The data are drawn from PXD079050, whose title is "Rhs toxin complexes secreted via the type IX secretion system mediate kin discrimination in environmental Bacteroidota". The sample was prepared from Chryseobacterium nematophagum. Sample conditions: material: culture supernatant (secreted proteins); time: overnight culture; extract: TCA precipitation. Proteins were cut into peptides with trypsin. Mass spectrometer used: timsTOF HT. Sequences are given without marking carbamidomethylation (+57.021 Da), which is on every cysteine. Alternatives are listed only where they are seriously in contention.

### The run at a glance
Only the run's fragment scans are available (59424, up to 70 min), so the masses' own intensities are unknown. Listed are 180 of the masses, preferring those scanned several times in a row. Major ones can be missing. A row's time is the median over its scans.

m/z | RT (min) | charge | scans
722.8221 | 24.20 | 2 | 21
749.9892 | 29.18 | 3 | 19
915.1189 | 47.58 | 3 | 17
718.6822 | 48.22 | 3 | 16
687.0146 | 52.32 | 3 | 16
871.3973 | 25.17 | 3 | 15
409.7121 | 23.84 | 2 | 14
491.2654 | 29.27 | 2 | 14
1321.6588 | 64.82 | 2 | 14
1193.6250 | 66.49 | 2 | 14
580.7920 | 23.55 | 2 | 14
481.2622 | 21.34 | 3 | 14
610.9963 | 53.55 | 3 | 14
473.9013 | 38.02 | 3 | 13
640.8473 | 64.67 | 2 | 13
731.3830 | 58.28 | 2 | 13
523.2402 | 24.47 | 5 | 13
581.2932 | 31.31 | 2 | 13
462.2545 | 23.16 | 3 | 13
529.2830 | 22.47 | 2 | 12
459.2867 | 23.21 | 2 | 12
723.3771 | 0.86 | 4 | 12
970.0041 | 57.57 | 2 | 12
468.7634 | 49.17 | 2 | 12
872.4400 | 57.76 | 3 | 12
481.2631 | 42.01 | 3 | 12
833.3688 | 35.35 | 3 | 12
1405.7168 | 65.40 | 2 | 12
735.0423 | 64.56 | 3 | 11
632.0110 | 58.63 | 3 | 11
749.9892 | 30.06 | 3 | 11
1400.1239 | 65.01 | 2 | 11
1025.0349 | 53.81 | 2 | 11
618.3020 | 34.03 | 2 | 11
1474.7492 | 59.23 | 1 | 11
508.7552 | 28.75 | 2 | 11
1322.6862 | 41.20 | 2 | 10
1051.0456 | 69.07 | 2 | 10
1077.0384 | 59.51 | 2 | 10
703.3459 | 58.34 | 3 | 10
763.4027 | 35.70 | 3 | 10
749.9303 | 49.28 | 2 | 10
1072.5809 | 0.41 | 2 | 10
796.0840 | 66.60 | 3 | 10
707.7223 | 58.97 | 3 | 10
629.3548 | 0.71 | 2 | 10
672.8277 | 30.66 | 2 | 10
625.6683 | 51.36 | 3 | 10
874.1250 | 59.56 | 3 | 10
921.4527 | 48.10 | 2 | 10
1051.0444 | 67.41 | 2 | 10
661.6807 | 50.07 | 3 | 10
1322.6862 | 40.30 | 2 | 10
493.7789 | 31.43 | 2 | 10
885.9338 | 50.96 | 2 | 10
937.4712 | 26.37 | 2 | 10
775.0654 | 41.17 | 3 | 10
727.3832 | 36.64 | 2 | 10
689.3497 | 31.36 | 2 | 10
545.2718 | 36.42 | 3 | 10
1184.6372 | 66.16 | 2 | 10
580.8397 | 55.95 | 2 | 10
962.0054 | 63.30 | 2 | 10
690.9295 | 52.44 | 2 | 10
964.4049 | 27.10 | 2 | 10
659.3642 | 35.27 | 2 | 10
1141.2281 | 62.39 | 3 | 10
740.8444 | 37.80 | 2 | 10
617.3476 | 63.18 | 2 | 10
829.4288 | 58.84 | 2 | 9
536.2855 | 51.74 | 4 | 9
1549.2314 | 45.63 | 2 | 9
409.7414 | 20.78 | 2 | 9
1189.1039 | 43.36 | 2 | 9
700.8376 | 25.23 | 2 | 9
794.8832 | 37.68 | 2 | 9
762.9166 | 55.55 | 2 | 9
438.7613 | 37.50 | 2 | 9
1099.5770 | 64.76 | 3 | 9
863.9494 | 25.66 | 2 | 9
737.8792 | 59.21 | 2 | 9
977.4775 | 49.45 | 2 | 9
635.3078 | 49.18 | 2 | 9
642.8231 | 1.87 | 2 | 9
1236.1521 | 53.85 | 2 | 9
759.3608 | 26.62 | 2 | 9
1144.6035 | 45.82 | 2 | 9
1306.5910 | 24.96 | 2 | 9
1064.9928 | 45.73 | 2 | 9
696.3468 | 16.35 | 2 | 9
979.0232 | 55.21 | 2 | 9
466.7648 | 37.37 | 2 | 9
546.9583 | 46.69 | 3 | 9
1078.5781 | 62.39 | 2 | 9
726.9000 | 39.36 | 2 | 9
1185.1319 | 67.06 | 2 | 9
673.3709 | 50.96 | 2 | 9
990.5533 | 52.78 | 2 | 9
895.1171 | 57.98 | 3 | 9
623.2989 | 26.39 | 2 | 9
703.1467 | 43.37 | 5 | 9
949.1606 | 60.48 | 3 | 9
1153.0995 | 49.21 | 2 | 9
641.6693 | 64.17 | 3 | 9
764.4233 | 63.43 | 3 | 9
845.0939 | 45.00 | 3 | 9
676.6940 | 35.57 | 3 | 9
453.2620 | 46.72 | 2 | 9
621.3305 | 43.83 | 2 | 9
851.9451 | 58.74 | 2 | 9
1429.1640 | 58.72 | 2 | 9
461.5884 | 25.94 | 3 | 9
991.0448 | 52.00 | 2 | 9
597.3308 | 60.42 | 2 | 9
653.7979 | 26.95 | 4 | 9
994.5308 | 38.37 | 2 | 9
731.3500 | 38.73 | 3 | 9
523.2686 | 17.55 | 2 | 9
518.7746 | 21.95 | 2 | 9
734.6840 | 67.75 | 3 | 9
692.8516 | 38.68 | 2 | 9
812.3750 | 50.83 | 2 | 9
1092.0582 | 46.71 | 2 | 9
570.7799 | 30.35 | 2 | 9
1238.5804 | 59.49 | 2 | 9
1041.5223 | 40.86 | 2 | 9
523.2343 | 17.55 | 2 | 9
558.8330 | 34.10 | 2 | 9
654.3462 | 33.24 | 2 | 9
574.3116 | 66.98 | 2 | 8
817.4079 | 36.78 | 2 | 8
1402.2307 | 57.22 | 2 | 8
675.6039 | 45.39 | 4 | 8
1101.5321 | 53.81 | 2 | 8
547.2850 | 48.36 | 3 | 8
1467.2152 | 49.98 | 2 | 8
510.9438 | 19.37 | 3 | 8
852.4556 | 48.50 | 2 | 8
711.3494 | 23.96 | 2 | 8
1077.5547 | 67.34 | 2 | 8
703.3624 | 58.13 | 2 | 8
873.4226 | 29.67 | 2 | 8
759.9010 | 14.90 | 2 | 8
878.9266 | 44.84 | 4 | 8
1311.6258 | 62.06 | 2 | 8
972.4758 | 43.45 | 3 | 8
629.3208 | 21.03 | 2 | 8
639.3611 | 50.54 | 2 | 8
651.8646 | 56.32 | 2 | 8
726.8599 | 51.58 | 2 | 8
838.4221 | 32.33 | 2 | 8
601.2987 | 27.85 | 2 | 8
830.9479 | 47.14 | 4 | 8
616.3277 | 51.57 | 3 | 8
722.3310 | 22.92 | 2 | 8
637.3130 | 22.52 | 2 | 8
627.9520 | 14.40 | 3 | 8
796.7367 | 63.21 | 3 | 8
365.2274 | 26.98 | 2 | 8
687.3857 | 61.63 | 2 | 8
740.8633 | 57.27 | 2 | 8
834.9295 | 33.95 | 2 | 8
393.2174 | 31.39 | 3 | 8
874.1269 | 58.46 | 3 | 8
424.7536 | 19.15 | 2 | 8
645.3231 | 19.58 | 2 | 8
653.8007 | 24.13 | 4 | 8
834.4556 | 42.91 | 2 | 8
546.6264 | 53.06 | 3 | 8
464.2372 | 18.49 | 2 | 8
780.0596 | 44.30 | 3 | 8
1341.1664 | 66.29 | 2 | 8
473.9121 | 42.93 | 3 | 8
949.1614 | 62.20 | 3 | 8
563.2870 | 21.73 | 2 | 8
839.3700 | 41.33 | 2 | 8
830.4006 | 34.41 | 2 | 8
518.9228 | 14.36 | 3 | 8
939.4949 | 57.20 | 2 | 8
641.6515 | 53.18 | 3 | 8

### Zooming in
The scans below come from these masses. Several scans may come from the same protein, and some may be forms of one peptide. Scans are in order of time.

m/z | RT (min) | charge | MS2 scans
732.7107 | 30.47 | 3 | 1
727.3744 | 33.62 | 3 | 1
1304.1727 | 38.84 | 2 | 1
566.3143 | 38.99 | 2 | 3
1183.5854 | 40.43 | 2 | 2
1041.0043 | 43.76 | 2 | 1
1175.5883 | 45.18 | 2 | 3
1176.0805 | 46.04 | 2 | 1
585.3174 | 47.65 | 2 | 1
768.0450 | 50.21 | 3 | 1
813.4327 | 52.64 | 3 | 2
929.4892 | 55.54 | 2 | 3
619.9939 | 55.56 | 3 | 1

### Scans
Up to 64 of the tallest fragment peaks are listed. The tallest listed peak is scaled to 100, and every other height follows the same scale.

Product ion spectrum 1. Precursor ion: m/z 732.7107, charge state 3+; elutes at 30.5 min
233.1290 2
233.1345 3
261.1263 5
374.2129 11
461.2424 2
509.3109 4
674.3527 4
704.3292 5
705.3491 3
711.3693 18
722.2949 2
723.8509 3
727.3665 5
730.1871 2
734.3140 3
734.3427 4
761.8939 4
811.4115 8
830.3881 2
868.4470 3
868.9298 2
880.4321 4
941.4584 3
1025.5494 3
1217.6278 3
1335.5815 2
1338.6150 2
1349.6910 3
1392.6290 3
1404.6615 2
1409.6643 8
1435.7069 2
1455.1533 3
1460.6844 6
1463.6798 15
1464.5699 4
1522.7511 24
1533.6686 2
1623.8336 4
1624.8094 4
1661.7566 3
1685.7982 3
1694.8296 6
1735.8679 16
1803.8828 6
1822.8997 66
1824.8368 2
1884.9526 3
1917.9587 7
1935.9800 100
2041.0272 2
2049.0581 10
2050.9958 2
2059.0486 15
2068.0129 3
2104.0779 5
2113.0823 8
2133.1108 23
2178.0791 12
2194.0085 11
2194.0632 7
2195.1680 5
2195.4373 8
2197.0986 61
Interpreted peaks: {"y4": 509.3109, "y11": 1338.6150, "y12": 1409.6643, "y12^2": 705.3491, "y13": 1522.7511, "y14^2": 811.4115, "y15": 1735.8679, "y15^2": 868.4470, "y16": 1822.8997, "y17": 1935.9800, "y18": 2049.0581, "b2": 261.1263, "b3": 374.2129, "b4": 461.2424, "b6": 674.3527, "y12-NH3": 1392.6290, "y17-H2O": 1917.9587, "b16-CH4SO": 1694.8296, "a2": 233.1345, "precursor-CH4SO^3": 711.3693}
Top candidate: M[Oxidation]IISNVIADRADEQDAYKK [99%]

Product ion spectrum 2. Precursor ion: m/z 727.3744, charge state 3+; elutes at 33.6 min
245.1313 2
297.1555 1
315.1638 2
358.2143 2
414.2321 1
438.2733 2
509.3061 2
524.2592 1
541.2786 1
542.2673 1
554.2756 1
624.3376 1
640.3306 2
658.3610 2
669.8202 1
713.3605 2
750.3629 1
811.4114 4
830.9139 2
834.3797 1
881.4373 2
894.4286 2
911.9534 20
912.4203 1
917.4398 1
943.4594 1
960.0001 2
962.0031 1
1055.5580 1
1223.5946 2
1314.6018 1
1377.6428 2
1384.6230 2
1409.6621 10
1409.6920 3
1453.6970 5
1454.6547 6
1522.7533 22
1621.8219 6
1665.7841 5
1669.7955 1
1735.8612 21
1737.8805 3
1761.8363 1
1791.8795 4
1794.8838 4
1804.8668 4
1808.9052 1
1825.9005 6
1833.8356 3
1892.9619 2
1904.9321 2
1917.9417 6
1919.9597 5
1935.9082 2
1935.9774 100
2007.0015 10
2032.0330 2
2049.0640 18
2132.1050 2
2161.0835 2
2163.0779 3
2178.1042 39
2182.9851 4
Against scan 1, this peptide measures about 16.01 Da lighter. Shared peaks include that scan's y4, y12, y13, y14^2, y15, y17 and y18.
Interpreted peaks: {"y3": 438.2733, "y4": 509.3061, "y5": 624.3376, "y7": 881.4373, "y10": 1223.5946, "y11^2": 669.8202, "y12": 1409.6621, "y13": 1522.7533, "y14": 1621.8219, "y14^2": 811.4114, "y15": 1735.8612, "y16^2": 911.9534, "y17": 1935.9774, "y18": 2049.0640, "b2": 245.1313, "b3": 358.2143, "b6": 658.3610, "y16-H2O": 1804.8668, "y17-H2O": 1917.9417, "y18-NH3": 2032.0330, "b5-H2O": 541.2786, "b5-NH3": 542.2673, "int. ISN-H2O": 297.1555, "int. ISN": 315.1638, "int. ISNV": 414.2321}
Top candidate: MIISNVIADRADEQDAYKK [99%]

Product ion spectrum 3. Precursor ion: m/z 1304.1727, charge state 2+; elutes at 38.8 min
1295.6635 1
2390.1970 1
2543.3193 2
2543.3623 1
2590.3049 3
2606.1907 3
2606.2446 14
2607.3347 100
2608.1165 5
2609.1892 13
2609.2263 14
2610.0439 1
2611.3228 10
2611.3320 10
Interpreted peaks: {"b23": 2390.1970, "precursor-NH3^2": 1295.6635, "precursor": 2607.3347}
Top candidate: LKSVVLGQPNSM[Oxidation]GSVPTLAESYDAK [60%]; or something unlisted [40%]

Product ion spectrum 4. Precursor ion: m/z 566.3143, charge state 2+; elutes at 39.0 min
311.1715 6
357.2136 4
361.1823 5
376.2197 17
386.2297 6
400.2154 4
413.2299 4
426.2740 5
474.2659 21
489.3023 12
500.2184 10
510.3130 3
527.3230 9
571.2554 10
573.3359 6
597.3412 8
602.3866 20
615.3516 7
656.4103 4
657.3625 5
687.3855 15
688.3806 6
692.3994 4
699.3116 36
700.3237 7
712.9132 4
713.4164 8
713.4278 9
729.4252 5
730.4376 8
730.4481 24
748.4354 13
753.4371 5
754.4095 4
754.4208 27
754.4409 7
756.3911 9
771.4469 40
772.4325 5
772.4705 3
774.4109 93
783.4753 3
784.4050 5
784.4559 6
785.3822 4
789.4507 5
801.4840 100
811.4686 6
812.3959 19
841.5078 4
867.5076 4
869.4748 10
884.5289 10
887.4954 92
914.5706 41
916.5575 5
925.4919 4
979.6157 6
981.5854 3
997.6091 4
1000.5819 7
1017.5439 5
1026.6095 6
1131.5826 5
Compared with scan 2, the neutral mass is about 1048.49 Da lighter. Shifted by that mass: that scan's y12 to 361.1823 (y3 here), y13 to 474.2659 (y4 here), y14 to 573.3359 (y5 here), y15 to 687.3855 (y6 here), y17 to 887.4954 (y8 here).
Interpreted peaks: {"y3": 361.1823, "y4": 474.2659, "y5": 573.3359, "y6": 687.3855, "y7": 774.4109, "y8": 887.4954, "y9": 1000.5819, "b7": 771.4469, "y7-H2O": 756.3911, "y8-H2O": 869.4748, "b7-H2O": 753.4371, "b7-NH3": 754.4208}
Top candidate: MIISNVIADR [99%]
Another precursor seems to contribute: NTIAQILTQK, charge 2, m/z 565.33; its peaks: y3 376.2197, y4 489.3023, y5 602.3866, y6 730.4481, b7 754.4409, y7 801.4840, y8 914.5706

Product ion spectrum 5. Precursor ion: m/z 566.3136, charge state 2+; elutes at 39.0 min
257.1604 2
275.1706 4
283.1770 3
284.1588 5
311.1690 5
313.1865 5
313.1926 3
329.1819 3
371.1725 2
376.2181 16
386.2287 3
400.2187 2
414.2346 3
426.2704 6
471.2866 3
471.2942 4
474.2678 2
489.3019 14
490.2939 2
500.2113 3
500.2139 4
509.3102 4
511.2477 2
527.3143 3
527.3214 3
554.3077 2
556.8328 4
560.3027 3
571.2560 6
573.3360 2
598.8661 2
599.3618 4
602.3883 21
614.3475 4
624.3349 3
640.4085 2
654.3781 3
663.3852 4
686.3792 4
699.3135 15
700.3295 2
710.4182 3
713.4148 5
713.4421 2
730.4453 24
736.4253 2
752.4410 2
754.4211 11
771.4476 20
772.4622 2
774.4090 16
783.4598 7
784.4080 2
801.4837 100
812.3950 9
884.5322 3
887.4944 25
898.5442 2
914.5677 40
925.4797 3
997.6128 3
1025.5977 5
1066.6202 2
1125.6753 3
The same precursor as scan 4 and at about the same time. The peaks in common include that scan's b7, y4, y5, y7 and y8.
Interpreted peaks: {"y4": 474.2678, "y5": 573.3360, "y7": 774.4090, "y8": 887.4944, "b7": 771.4476, "b7-NH3": 754.4211}
Top candidate: MIISNVIADR [99%]
Another precursor seems to contribute: NTIAQILTQK, charge 2, m/z 565.33; its peaks: y2 275.1706, b3 329.1819, y3 376.2181, b4 400.2187, y4 489.3019, y5 602.3883, y6 730.4453, y7 801.4837, y8 914.5677

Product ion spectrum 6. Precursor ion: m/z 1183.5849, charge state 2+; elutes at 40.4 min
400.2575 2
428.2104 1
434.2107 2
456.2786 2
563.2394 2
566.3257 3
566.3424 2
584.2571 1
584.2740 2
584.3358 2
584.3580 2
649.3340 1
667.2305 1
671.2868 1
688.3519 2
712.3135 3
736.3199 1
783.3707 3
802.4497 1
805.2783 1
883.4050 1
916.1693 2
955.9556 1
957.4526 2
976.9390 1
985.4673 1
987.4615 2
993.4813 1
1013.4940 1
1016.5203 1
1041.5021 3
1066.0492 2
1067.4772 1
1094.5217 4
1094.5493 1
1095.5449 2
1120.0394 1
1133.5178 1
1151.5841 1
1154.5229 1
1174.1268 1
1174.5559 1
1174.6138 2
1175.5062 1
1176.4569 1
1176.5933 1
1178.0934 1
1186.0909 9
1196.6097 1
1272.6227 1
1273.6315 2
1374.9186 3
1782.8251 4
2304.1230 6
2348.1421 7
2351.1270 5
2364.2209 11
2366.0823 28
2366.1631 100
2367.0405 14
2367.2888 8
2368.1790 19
Interpreted peaks: {"y6": 712.3135, "y10": 1094.5493, "y17": 1782.8251, "y18^2": 955.9556, "b5": 456.2786, "b6": 584.3358, "b13": 1272.6227, "y11-NH3": 1176.5933, "y17-NH3^2": 883.4050, "b6-H2O": 566.3257, "precursor-CH4SO^2": 1151.5841, "precursor-H2O^2": 1174.5559, "precursor": 2366.1631, "y10 M+1": 1095.5449}
Top candidate: SVVLGQPNSM[Oxidation]GSVPTLAESYDAK [60%]; or something unlisted [40%]

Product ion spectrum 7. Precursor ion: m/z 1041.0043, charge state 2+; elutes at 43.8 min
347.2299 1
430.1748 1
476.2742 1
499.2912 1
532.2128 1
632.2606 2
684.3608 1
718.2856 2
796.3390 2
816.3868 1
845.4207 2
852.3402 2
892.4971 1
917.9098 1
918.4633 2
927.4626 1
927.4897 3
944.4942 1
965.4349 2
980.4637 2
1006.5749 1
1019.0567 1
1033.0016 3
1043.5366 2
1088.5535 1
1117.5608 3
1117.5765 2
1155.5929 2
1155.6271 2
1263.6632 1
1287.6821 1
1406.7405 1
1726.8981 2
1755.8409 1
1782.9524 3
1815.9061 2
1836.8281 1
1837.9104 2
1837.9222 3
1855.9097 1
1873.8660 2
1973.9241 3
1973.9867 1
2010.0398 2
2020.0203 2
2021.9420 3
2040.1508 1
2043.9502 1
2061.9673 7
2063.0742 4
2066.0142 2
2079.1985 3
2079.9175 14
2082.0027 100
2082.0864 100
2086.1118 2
Interpreted peaks: {"y3": 347.2299, "y4": 476.2742, "y7": 892.4971, "y10": 1263.6632, "y15": 1837.9104, "b3": 430.1748}
Top candidate: NEWGMTVEEIPYREISK [90%]

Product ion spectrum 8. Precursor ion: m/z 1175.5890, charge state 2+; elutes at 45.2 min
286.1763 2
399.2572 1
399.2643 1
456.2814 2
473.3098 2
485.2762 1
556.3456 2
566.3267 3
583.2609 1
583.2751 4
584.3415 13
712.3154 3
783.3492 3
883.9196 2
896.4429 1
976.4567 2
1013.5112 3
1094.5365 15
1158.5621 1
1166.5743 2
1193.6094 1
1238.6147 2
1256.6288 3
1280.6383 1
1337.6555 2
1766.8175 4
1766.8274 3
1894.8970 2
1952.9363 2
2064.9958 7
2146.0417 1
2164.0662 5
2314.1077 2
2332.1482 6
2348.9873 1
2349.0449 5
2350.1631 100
Interpreted peaks: {"y5": 583.2751, "y6": 712.3154, "y7": 783.3492, "y8": 896.4429, "y10": 1094.5365, "y11": 1193.6094, "y12": 1280.6383, "y13": 1337.6555, "y17": 1766.8274, "y17^2": 883.9196, "y18": 1894.8970, "y19^2": 976.4567, "y20": 2064.9958, "y21": 2164.0662, "b3": 286.1763, "b4": 399.2572, "b5": 456.2814, "b6": 584.3415, "b10": 1013.5112, "b13": 1256.6288, "y21-H2O": 2146.0417, "b6-H2O": 566.3267, "b13-H2O": 1238.6147, "a6": 556.3456, "precursor-H2O^2": 1166.5743, "precursor": 2350.1631}
Top candidate: SVVLGQPNSMGSVPTLAESYDAK [99%]

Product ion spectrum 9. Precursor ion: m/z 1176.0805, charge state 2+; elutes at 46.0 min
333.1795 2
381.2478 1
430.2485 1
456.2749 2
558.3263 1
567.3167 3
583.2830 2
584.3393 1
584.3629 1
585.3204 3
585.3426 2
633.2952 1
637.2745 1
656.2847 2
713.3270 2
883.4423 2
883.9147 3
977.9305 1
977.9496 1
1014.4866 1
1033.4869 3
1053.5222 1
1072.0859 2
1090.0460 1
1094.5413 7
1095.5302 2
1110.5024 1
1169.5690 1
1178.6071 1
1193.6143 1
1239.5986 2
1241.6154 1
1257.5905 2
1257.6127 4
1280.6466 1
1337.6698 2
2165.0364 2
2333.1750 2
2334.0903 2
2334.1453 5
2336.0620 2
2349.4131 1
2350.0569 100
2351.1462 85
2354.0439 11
Compared with scan 8, this peptide measures about 0.98 Da heavier. Recurring here: scan 8's b5, y5, y10, y11, y12, y13 and y17^2. Moved by the same mass: scan 8's b6 to 585.3204, b10 to 1014.4866, b13 to 1257.6127, y21 to 2165.0364.
Interpreted peaks: {"y3": 333.1795, "y5": 583.2830, "y10": 1094.5413, "y11": 1193.6143, "y12": 1280.6466, "y13": 1337.6698, "y17^2": 883.9147, "y20^2": 1033.4869, "y21": 2165.0364, "b5": 456.2749, "b6": 585.3204, "b9": 883.4423, "b10": 1014.4866, "b13": 1257.6127, "b4-H2O": 381.2478, "b6-H2O": 567.3167, "b11-H2O": 1053.5222, "b13-H2O": 1239.5986, "precursor": 2351.1462}
Top candidate: SVVLGQ[Deamidated]PNSMGSVPTLAESYDAK [85%]; or something unlisted [15%]

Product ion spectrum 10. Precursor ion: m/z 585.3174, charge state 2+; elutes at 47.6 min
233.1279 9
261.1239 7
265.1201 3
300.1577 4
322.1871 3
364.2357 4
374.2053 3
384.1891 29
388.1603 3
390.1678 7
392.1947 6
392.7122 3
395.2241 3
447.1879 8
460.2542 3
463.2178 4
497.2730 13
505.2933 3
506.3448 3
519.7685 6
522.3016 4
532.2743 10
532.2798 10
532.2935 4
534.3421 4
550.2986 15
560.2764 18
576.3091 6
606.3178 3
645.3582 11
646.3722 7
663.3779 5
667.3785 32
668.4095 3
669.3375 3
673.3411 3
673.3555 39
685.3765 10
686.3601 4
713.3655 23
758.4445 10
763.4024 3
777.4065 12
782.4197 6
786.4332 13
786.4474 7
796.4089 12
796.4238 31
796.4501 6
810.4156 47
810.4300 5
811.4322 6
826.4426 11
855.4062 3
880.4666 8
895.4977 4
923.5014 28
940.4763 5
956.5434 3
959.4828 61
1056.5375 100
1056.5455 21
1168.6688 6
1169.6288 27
Interpreted peaks: {"y3": 384.1891, "y4": 497.2730, "y6": 667.3785, "y7": 796.4238, "y8": 959.4828, "y9": 1056.5375, "b3": 374.2053, "b5": 560.2764, "b6": 673.3555, "b7": 786.4332, "b8": 923.5014, "y9-H2O^2": 519.7685, "a5": 532.2798, "a6": 645.3582, "a7": 758.4445, "precursor-H2O^2": 576.3091, "precursor": 1169.6288, "int. PY-CO": 233.1279, "int. PY": 261.1239, "int. EGI": 300.1577, "int. ILH": 364.2357, "int. PYE": 390.1678, "int. PYEG": 447.1879, "int. YEGI": 463.2178}
Top candidate: IPYEGILHLD [99%]

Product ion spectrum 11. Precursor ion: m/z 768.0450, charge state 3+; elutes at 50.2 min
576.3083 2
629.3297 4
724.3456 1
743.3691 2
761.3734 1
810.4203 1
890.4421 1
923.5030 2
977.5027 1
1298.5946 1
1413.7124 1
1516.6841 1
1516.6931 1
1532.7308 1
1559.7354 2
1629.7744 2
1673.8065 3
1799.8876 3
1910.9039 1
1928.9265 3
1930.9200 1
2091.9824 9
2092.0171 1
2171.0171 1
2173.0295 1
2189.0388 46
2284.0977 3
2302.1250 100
Against scan 10, this peptide measures about 1132.49 Da heavier. Shared peaks include that scan's b8. Moved by the same mass: scan 10's y3 to 1516.6841 (y13 here), y4 to 1629.7744 (y14 here), y6 to 1799.8876 (y16 here), y7 to 1928.9265 (y17 here), y8 to 2091.9824 (y18 here).
Interpreted peaks: {"y6": 629.3297, "y7": 743.3691, "y8": 890.4421, "y13": 1516.6841, "y14": 1629.7744, "y16": 1799.8876, "y17": 1928.9265, "y18": 2091.9824, "y19": 2189.0388, "b8": 923.5030, "b10^2": 576.3083, "b14": 1673.8065, "y17-H2O": 1910.9039, "y19-H2O": 2171.0171, "precursor": 2302.1250}
Top candidate: IPYEGILHLDCTFNPVGNDK [99%]

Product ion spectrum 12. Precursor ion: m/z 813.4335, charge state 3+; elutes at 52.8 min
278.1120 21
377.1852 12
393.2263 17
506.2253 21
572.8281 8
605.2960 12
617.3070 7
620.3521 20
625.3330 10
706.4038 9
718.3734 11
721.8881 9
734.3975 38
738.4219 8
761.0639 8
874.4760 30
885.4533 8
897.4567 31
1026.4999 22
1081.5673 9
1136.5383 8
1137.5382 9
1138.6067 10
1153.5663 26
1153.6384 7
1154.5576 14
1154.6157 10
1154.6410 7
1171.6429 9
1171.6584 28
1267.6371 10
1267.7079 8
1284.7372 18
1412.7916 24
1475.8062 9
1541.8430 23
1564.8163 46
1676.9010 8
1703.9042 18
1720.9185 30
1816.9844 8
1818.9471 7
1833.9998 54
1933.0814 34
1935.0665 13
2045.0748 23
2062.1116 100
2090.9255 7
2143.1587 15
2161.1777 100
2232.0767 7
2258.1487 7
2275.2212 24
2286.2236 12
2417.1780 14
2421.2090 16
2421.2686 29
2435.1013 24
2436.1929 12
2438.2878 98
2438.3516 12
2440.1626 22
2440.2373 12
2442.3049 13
Interpreted peaks: {"y3": 393.2263, "y5": 620.3521, "y6": 734.3975, "y7": 897.4567, "y8": 1026.4999, "y9": 1154.5576, "y10": 1267.6371, "y13": 1564.8163, "y14": 1720.9185, "y15": 1833.9998, "y16": 1933.0814, "y17": 2062.1116, "y18": 2161.1777, "y19": 2275.2212, "b2": 278.1120, "b3": 377.1852, "b4": 506.2253, "b5": 605.2960, "b6": 718.3734, "b7": 874.4760, "b10": 1171.6429, "b11": 1284.7372, "b12": 1412.7916, "b13": 1541.8430, "b15": 1818.9471, "y9-H2O": 1136.5383, "y9-NH3": 1137.5382, "y14-NH3": 1703.9042, "y15-NH3": 1816.9844, "y17-NH3": 2045.0748, "y18-H2O": 2143.1587, "b10-H2O": 1153.6384, "b10-NH3": 1154.6157, "b11-NH3": 1267.7079, "precursor": 2438.2878, "b10-H2O M+1": 1154.6410}
Top candidate: YNVEVLRPSIIQEYNQVFAR [99%]

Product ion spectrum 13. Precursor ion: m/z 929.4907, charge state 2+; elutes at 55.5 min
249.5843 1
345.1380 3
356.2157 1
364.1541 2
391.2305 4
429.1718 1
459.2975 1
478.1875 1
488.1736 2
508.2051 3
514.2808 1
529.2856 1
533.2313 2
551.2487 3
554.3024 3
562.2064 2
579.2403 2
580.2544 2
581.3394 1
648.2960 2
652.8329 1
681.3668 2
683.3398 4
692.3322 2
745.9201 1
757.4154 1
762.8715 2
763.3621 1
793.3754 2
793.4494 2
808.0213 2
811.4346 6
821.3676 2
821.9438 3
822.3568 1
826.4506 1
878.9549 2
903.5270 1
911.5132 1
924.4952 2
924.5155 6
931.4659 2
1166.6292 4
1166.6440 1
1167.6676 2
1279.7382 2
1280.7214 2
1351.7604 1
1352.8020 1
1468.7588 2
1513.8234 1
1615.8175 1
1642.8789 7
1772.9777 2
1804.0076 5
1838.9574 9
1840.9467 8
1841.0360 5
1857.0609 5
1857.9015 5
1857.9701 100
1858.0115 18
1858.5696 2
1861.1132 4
Interpreted peaks: {"y3": 391.2305, "y4": 554.3024, "y5": 683.3398, "y6": 811.4346, "y7": 924.5155, "y9": 1166.6440, "y10": 1279.7382, "y12": 1513.8234, "y12^2": 757.4154, "y13": 1642.8789, "y13^2": 821.9438, "y14^2": 878.9549, "b3": 345.1380, "b4": 508.2051, "b5": 579.2403, "b6": 692.3322, "b7": 821.3676, "b11^2": 652.8329, "b5-NH3": 562.2064, "a5": 551.2487, "a7": 793.3754, "precursor": 1857.9701}
Top candidate: TNEYAIEILKEYFPK [99%]

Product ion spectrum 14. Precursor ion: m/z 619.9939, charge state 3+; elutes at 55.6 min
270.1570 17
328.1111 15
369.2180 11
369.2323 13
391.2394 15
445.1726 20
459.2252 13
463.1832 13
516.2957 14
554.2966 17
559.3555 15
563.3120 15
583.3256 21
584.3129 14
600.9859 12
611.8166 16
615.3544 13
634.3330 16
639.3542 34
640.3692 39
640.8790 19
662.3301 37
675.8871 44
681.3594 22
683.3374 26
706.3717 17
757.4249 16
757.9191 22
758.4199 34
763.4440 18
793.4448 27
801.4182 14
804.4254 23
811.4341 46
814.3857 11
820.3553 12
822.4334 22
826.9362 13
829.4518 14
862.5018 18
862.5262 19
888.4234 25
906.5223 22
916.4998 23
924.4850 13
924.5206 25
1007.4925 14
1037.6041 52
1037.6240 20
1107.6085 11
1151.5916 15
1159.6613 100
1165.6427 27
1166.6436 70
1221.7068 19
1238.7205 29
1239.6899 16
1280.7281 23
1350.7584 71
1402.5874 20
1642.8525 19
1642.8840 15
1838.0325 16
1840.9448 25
The same neutral mass as scan 13, in a different charge state and at about the same time. Shared peaks include scan 13's y3, y4, y5, y6, y7, y9, y12^2 and y13.
Interpreted peaks: {"y3": 391.2394, "y4": 554.2966, "y5": 683.3374, "y6": 811.4341, "y7": 924.5206, "y8": 1037.6041, "y9": 1166.6436, "y10^2": 640.3692, "y11": 1350.7584, "y11^2": 675.8871, "y12^2": 757.4249, "y13": 1642.8840, "b3-NH3": 328.1111}
Top candidate: TNEYAIEILKEYFPK [99%]

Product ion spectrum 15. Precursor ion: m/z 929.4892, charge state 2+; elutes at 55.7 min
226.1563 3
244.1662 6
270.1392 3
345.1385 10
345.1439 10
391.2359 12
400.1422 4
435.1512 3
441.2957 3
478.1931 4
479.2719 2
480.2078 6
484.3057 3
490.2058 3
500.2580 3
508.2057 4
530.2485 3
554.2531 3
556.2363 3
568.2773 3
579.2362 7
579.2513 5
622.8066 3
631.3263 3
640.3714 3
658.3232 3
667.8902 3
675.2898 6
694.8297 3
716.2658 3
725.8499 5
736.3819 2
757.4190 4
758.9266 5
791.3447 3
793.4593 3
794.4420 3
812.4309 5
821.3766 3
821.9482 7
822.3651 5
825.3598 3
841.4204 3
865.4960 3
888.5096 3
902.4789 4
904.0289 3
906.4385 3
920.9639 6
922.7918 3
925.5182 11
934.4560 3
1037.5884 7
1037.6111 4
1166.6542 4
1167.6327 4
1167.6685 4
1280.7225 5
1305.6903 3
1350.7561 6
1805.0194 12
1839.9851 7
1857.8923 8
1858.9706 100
Same precursor as scan 13 and at about the same time. The peaks in common include scan 13's b3, b4, b5, b7, y3, y9, y12^2 and y13^2.
Interpreted peaks: {"y2": 244.1662, "y3": 391.2359, "y8": 1037.6111, "y9": 1166.6542, "y10^2": 640.3714, "y11": 1350.7561, "y12^2": 757.4190, "y13^2": 821.9482, "b3": 345.1385, "b4": 508.2057, "b5": 579.2362, "b7": 821.3766, "b8": 934.4560, "y2-H2O": 226.1563, "b6-NH3": 675.2898, "b12-NH3^2": 725.8499, "a4": 480.2078, "precursor-NH3^2": 920.9639, "int. NEYA": 478.1931, "int. KEYF": 568.2773}
Top candidate: TNEYAIEILKEYFPK [99%]

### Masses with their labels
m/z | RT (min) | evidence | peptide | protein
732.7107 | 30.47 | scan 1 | M[Oxidation]IISNVIADRADEQDAYKK | arginine deiminase (A0A3M7TCR7)
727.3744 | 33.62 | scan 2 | MIISNVIADRADEQDAYKK | arginine deiminase (A0A3M7TCR7)
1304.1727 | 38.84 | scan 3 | LKSVVLGQPNSM[Oxidation]GSVPTLAESYDAK (uncertain) | arginine deiminase (A0A3M7TCR7), if the peptide is right
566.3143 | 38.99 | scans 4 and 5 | MIISNVIADR | arginine deiminase (A0A3M7TCR7)
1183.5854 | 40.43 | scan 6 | SVVLGQPNSM[Oxidation]GSVPTLAESYDAK (uncertain) | arginine deiminase (A0A3M7TCR7), if the peptide is right
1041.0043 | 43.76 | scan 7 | NEWGMTVEEIPYREISK | arginine deiminase (A0A3M7TCR7)
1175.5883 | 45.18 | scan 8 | SVVLGQPNSMGSVPTLAESYDAK | arginine deiminase (A0A3M7TCR7)
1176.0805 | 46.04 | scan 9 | SVVLGQ[Deamidated]PNSMGSVPTLAESYDAK | arginine deiminase (A0A3M7TCR7)
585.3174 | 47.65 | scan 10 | IPYEGILHLD | arginine deiminase (A0A3M7TCR7)
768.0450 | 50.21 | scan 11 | IPYEGILHLDCTFNPVGNDK | arginine deiminase (A0A3M7TCR7)
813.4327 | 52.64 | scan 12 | YNVEVLRPSIIQEYNQVFAR | arginine deiminase (A0A3M7TCR7)
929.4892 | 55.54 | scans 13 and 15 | TNEYAIEILKEYFPK | arginine deiminase (A0A3M7TCR7)
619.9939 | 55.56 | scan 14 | TNEYAIEILKEYFPK | arginine deiminase (A0A3M7TCR7)

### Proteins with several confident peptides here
- Scans 1, 2, 4, 5, 7, 8, 9, 10, 11, 12, 13, 14 and 15: 8 peptides of arginine deiminase (D1631_01220, A0A3M7TCR7). These scans cover residues 14-36, 66-85, 95-113, 162-176, 190-209 and 273-289 of its 304 residues. Scans 3 and 6 may belong here too.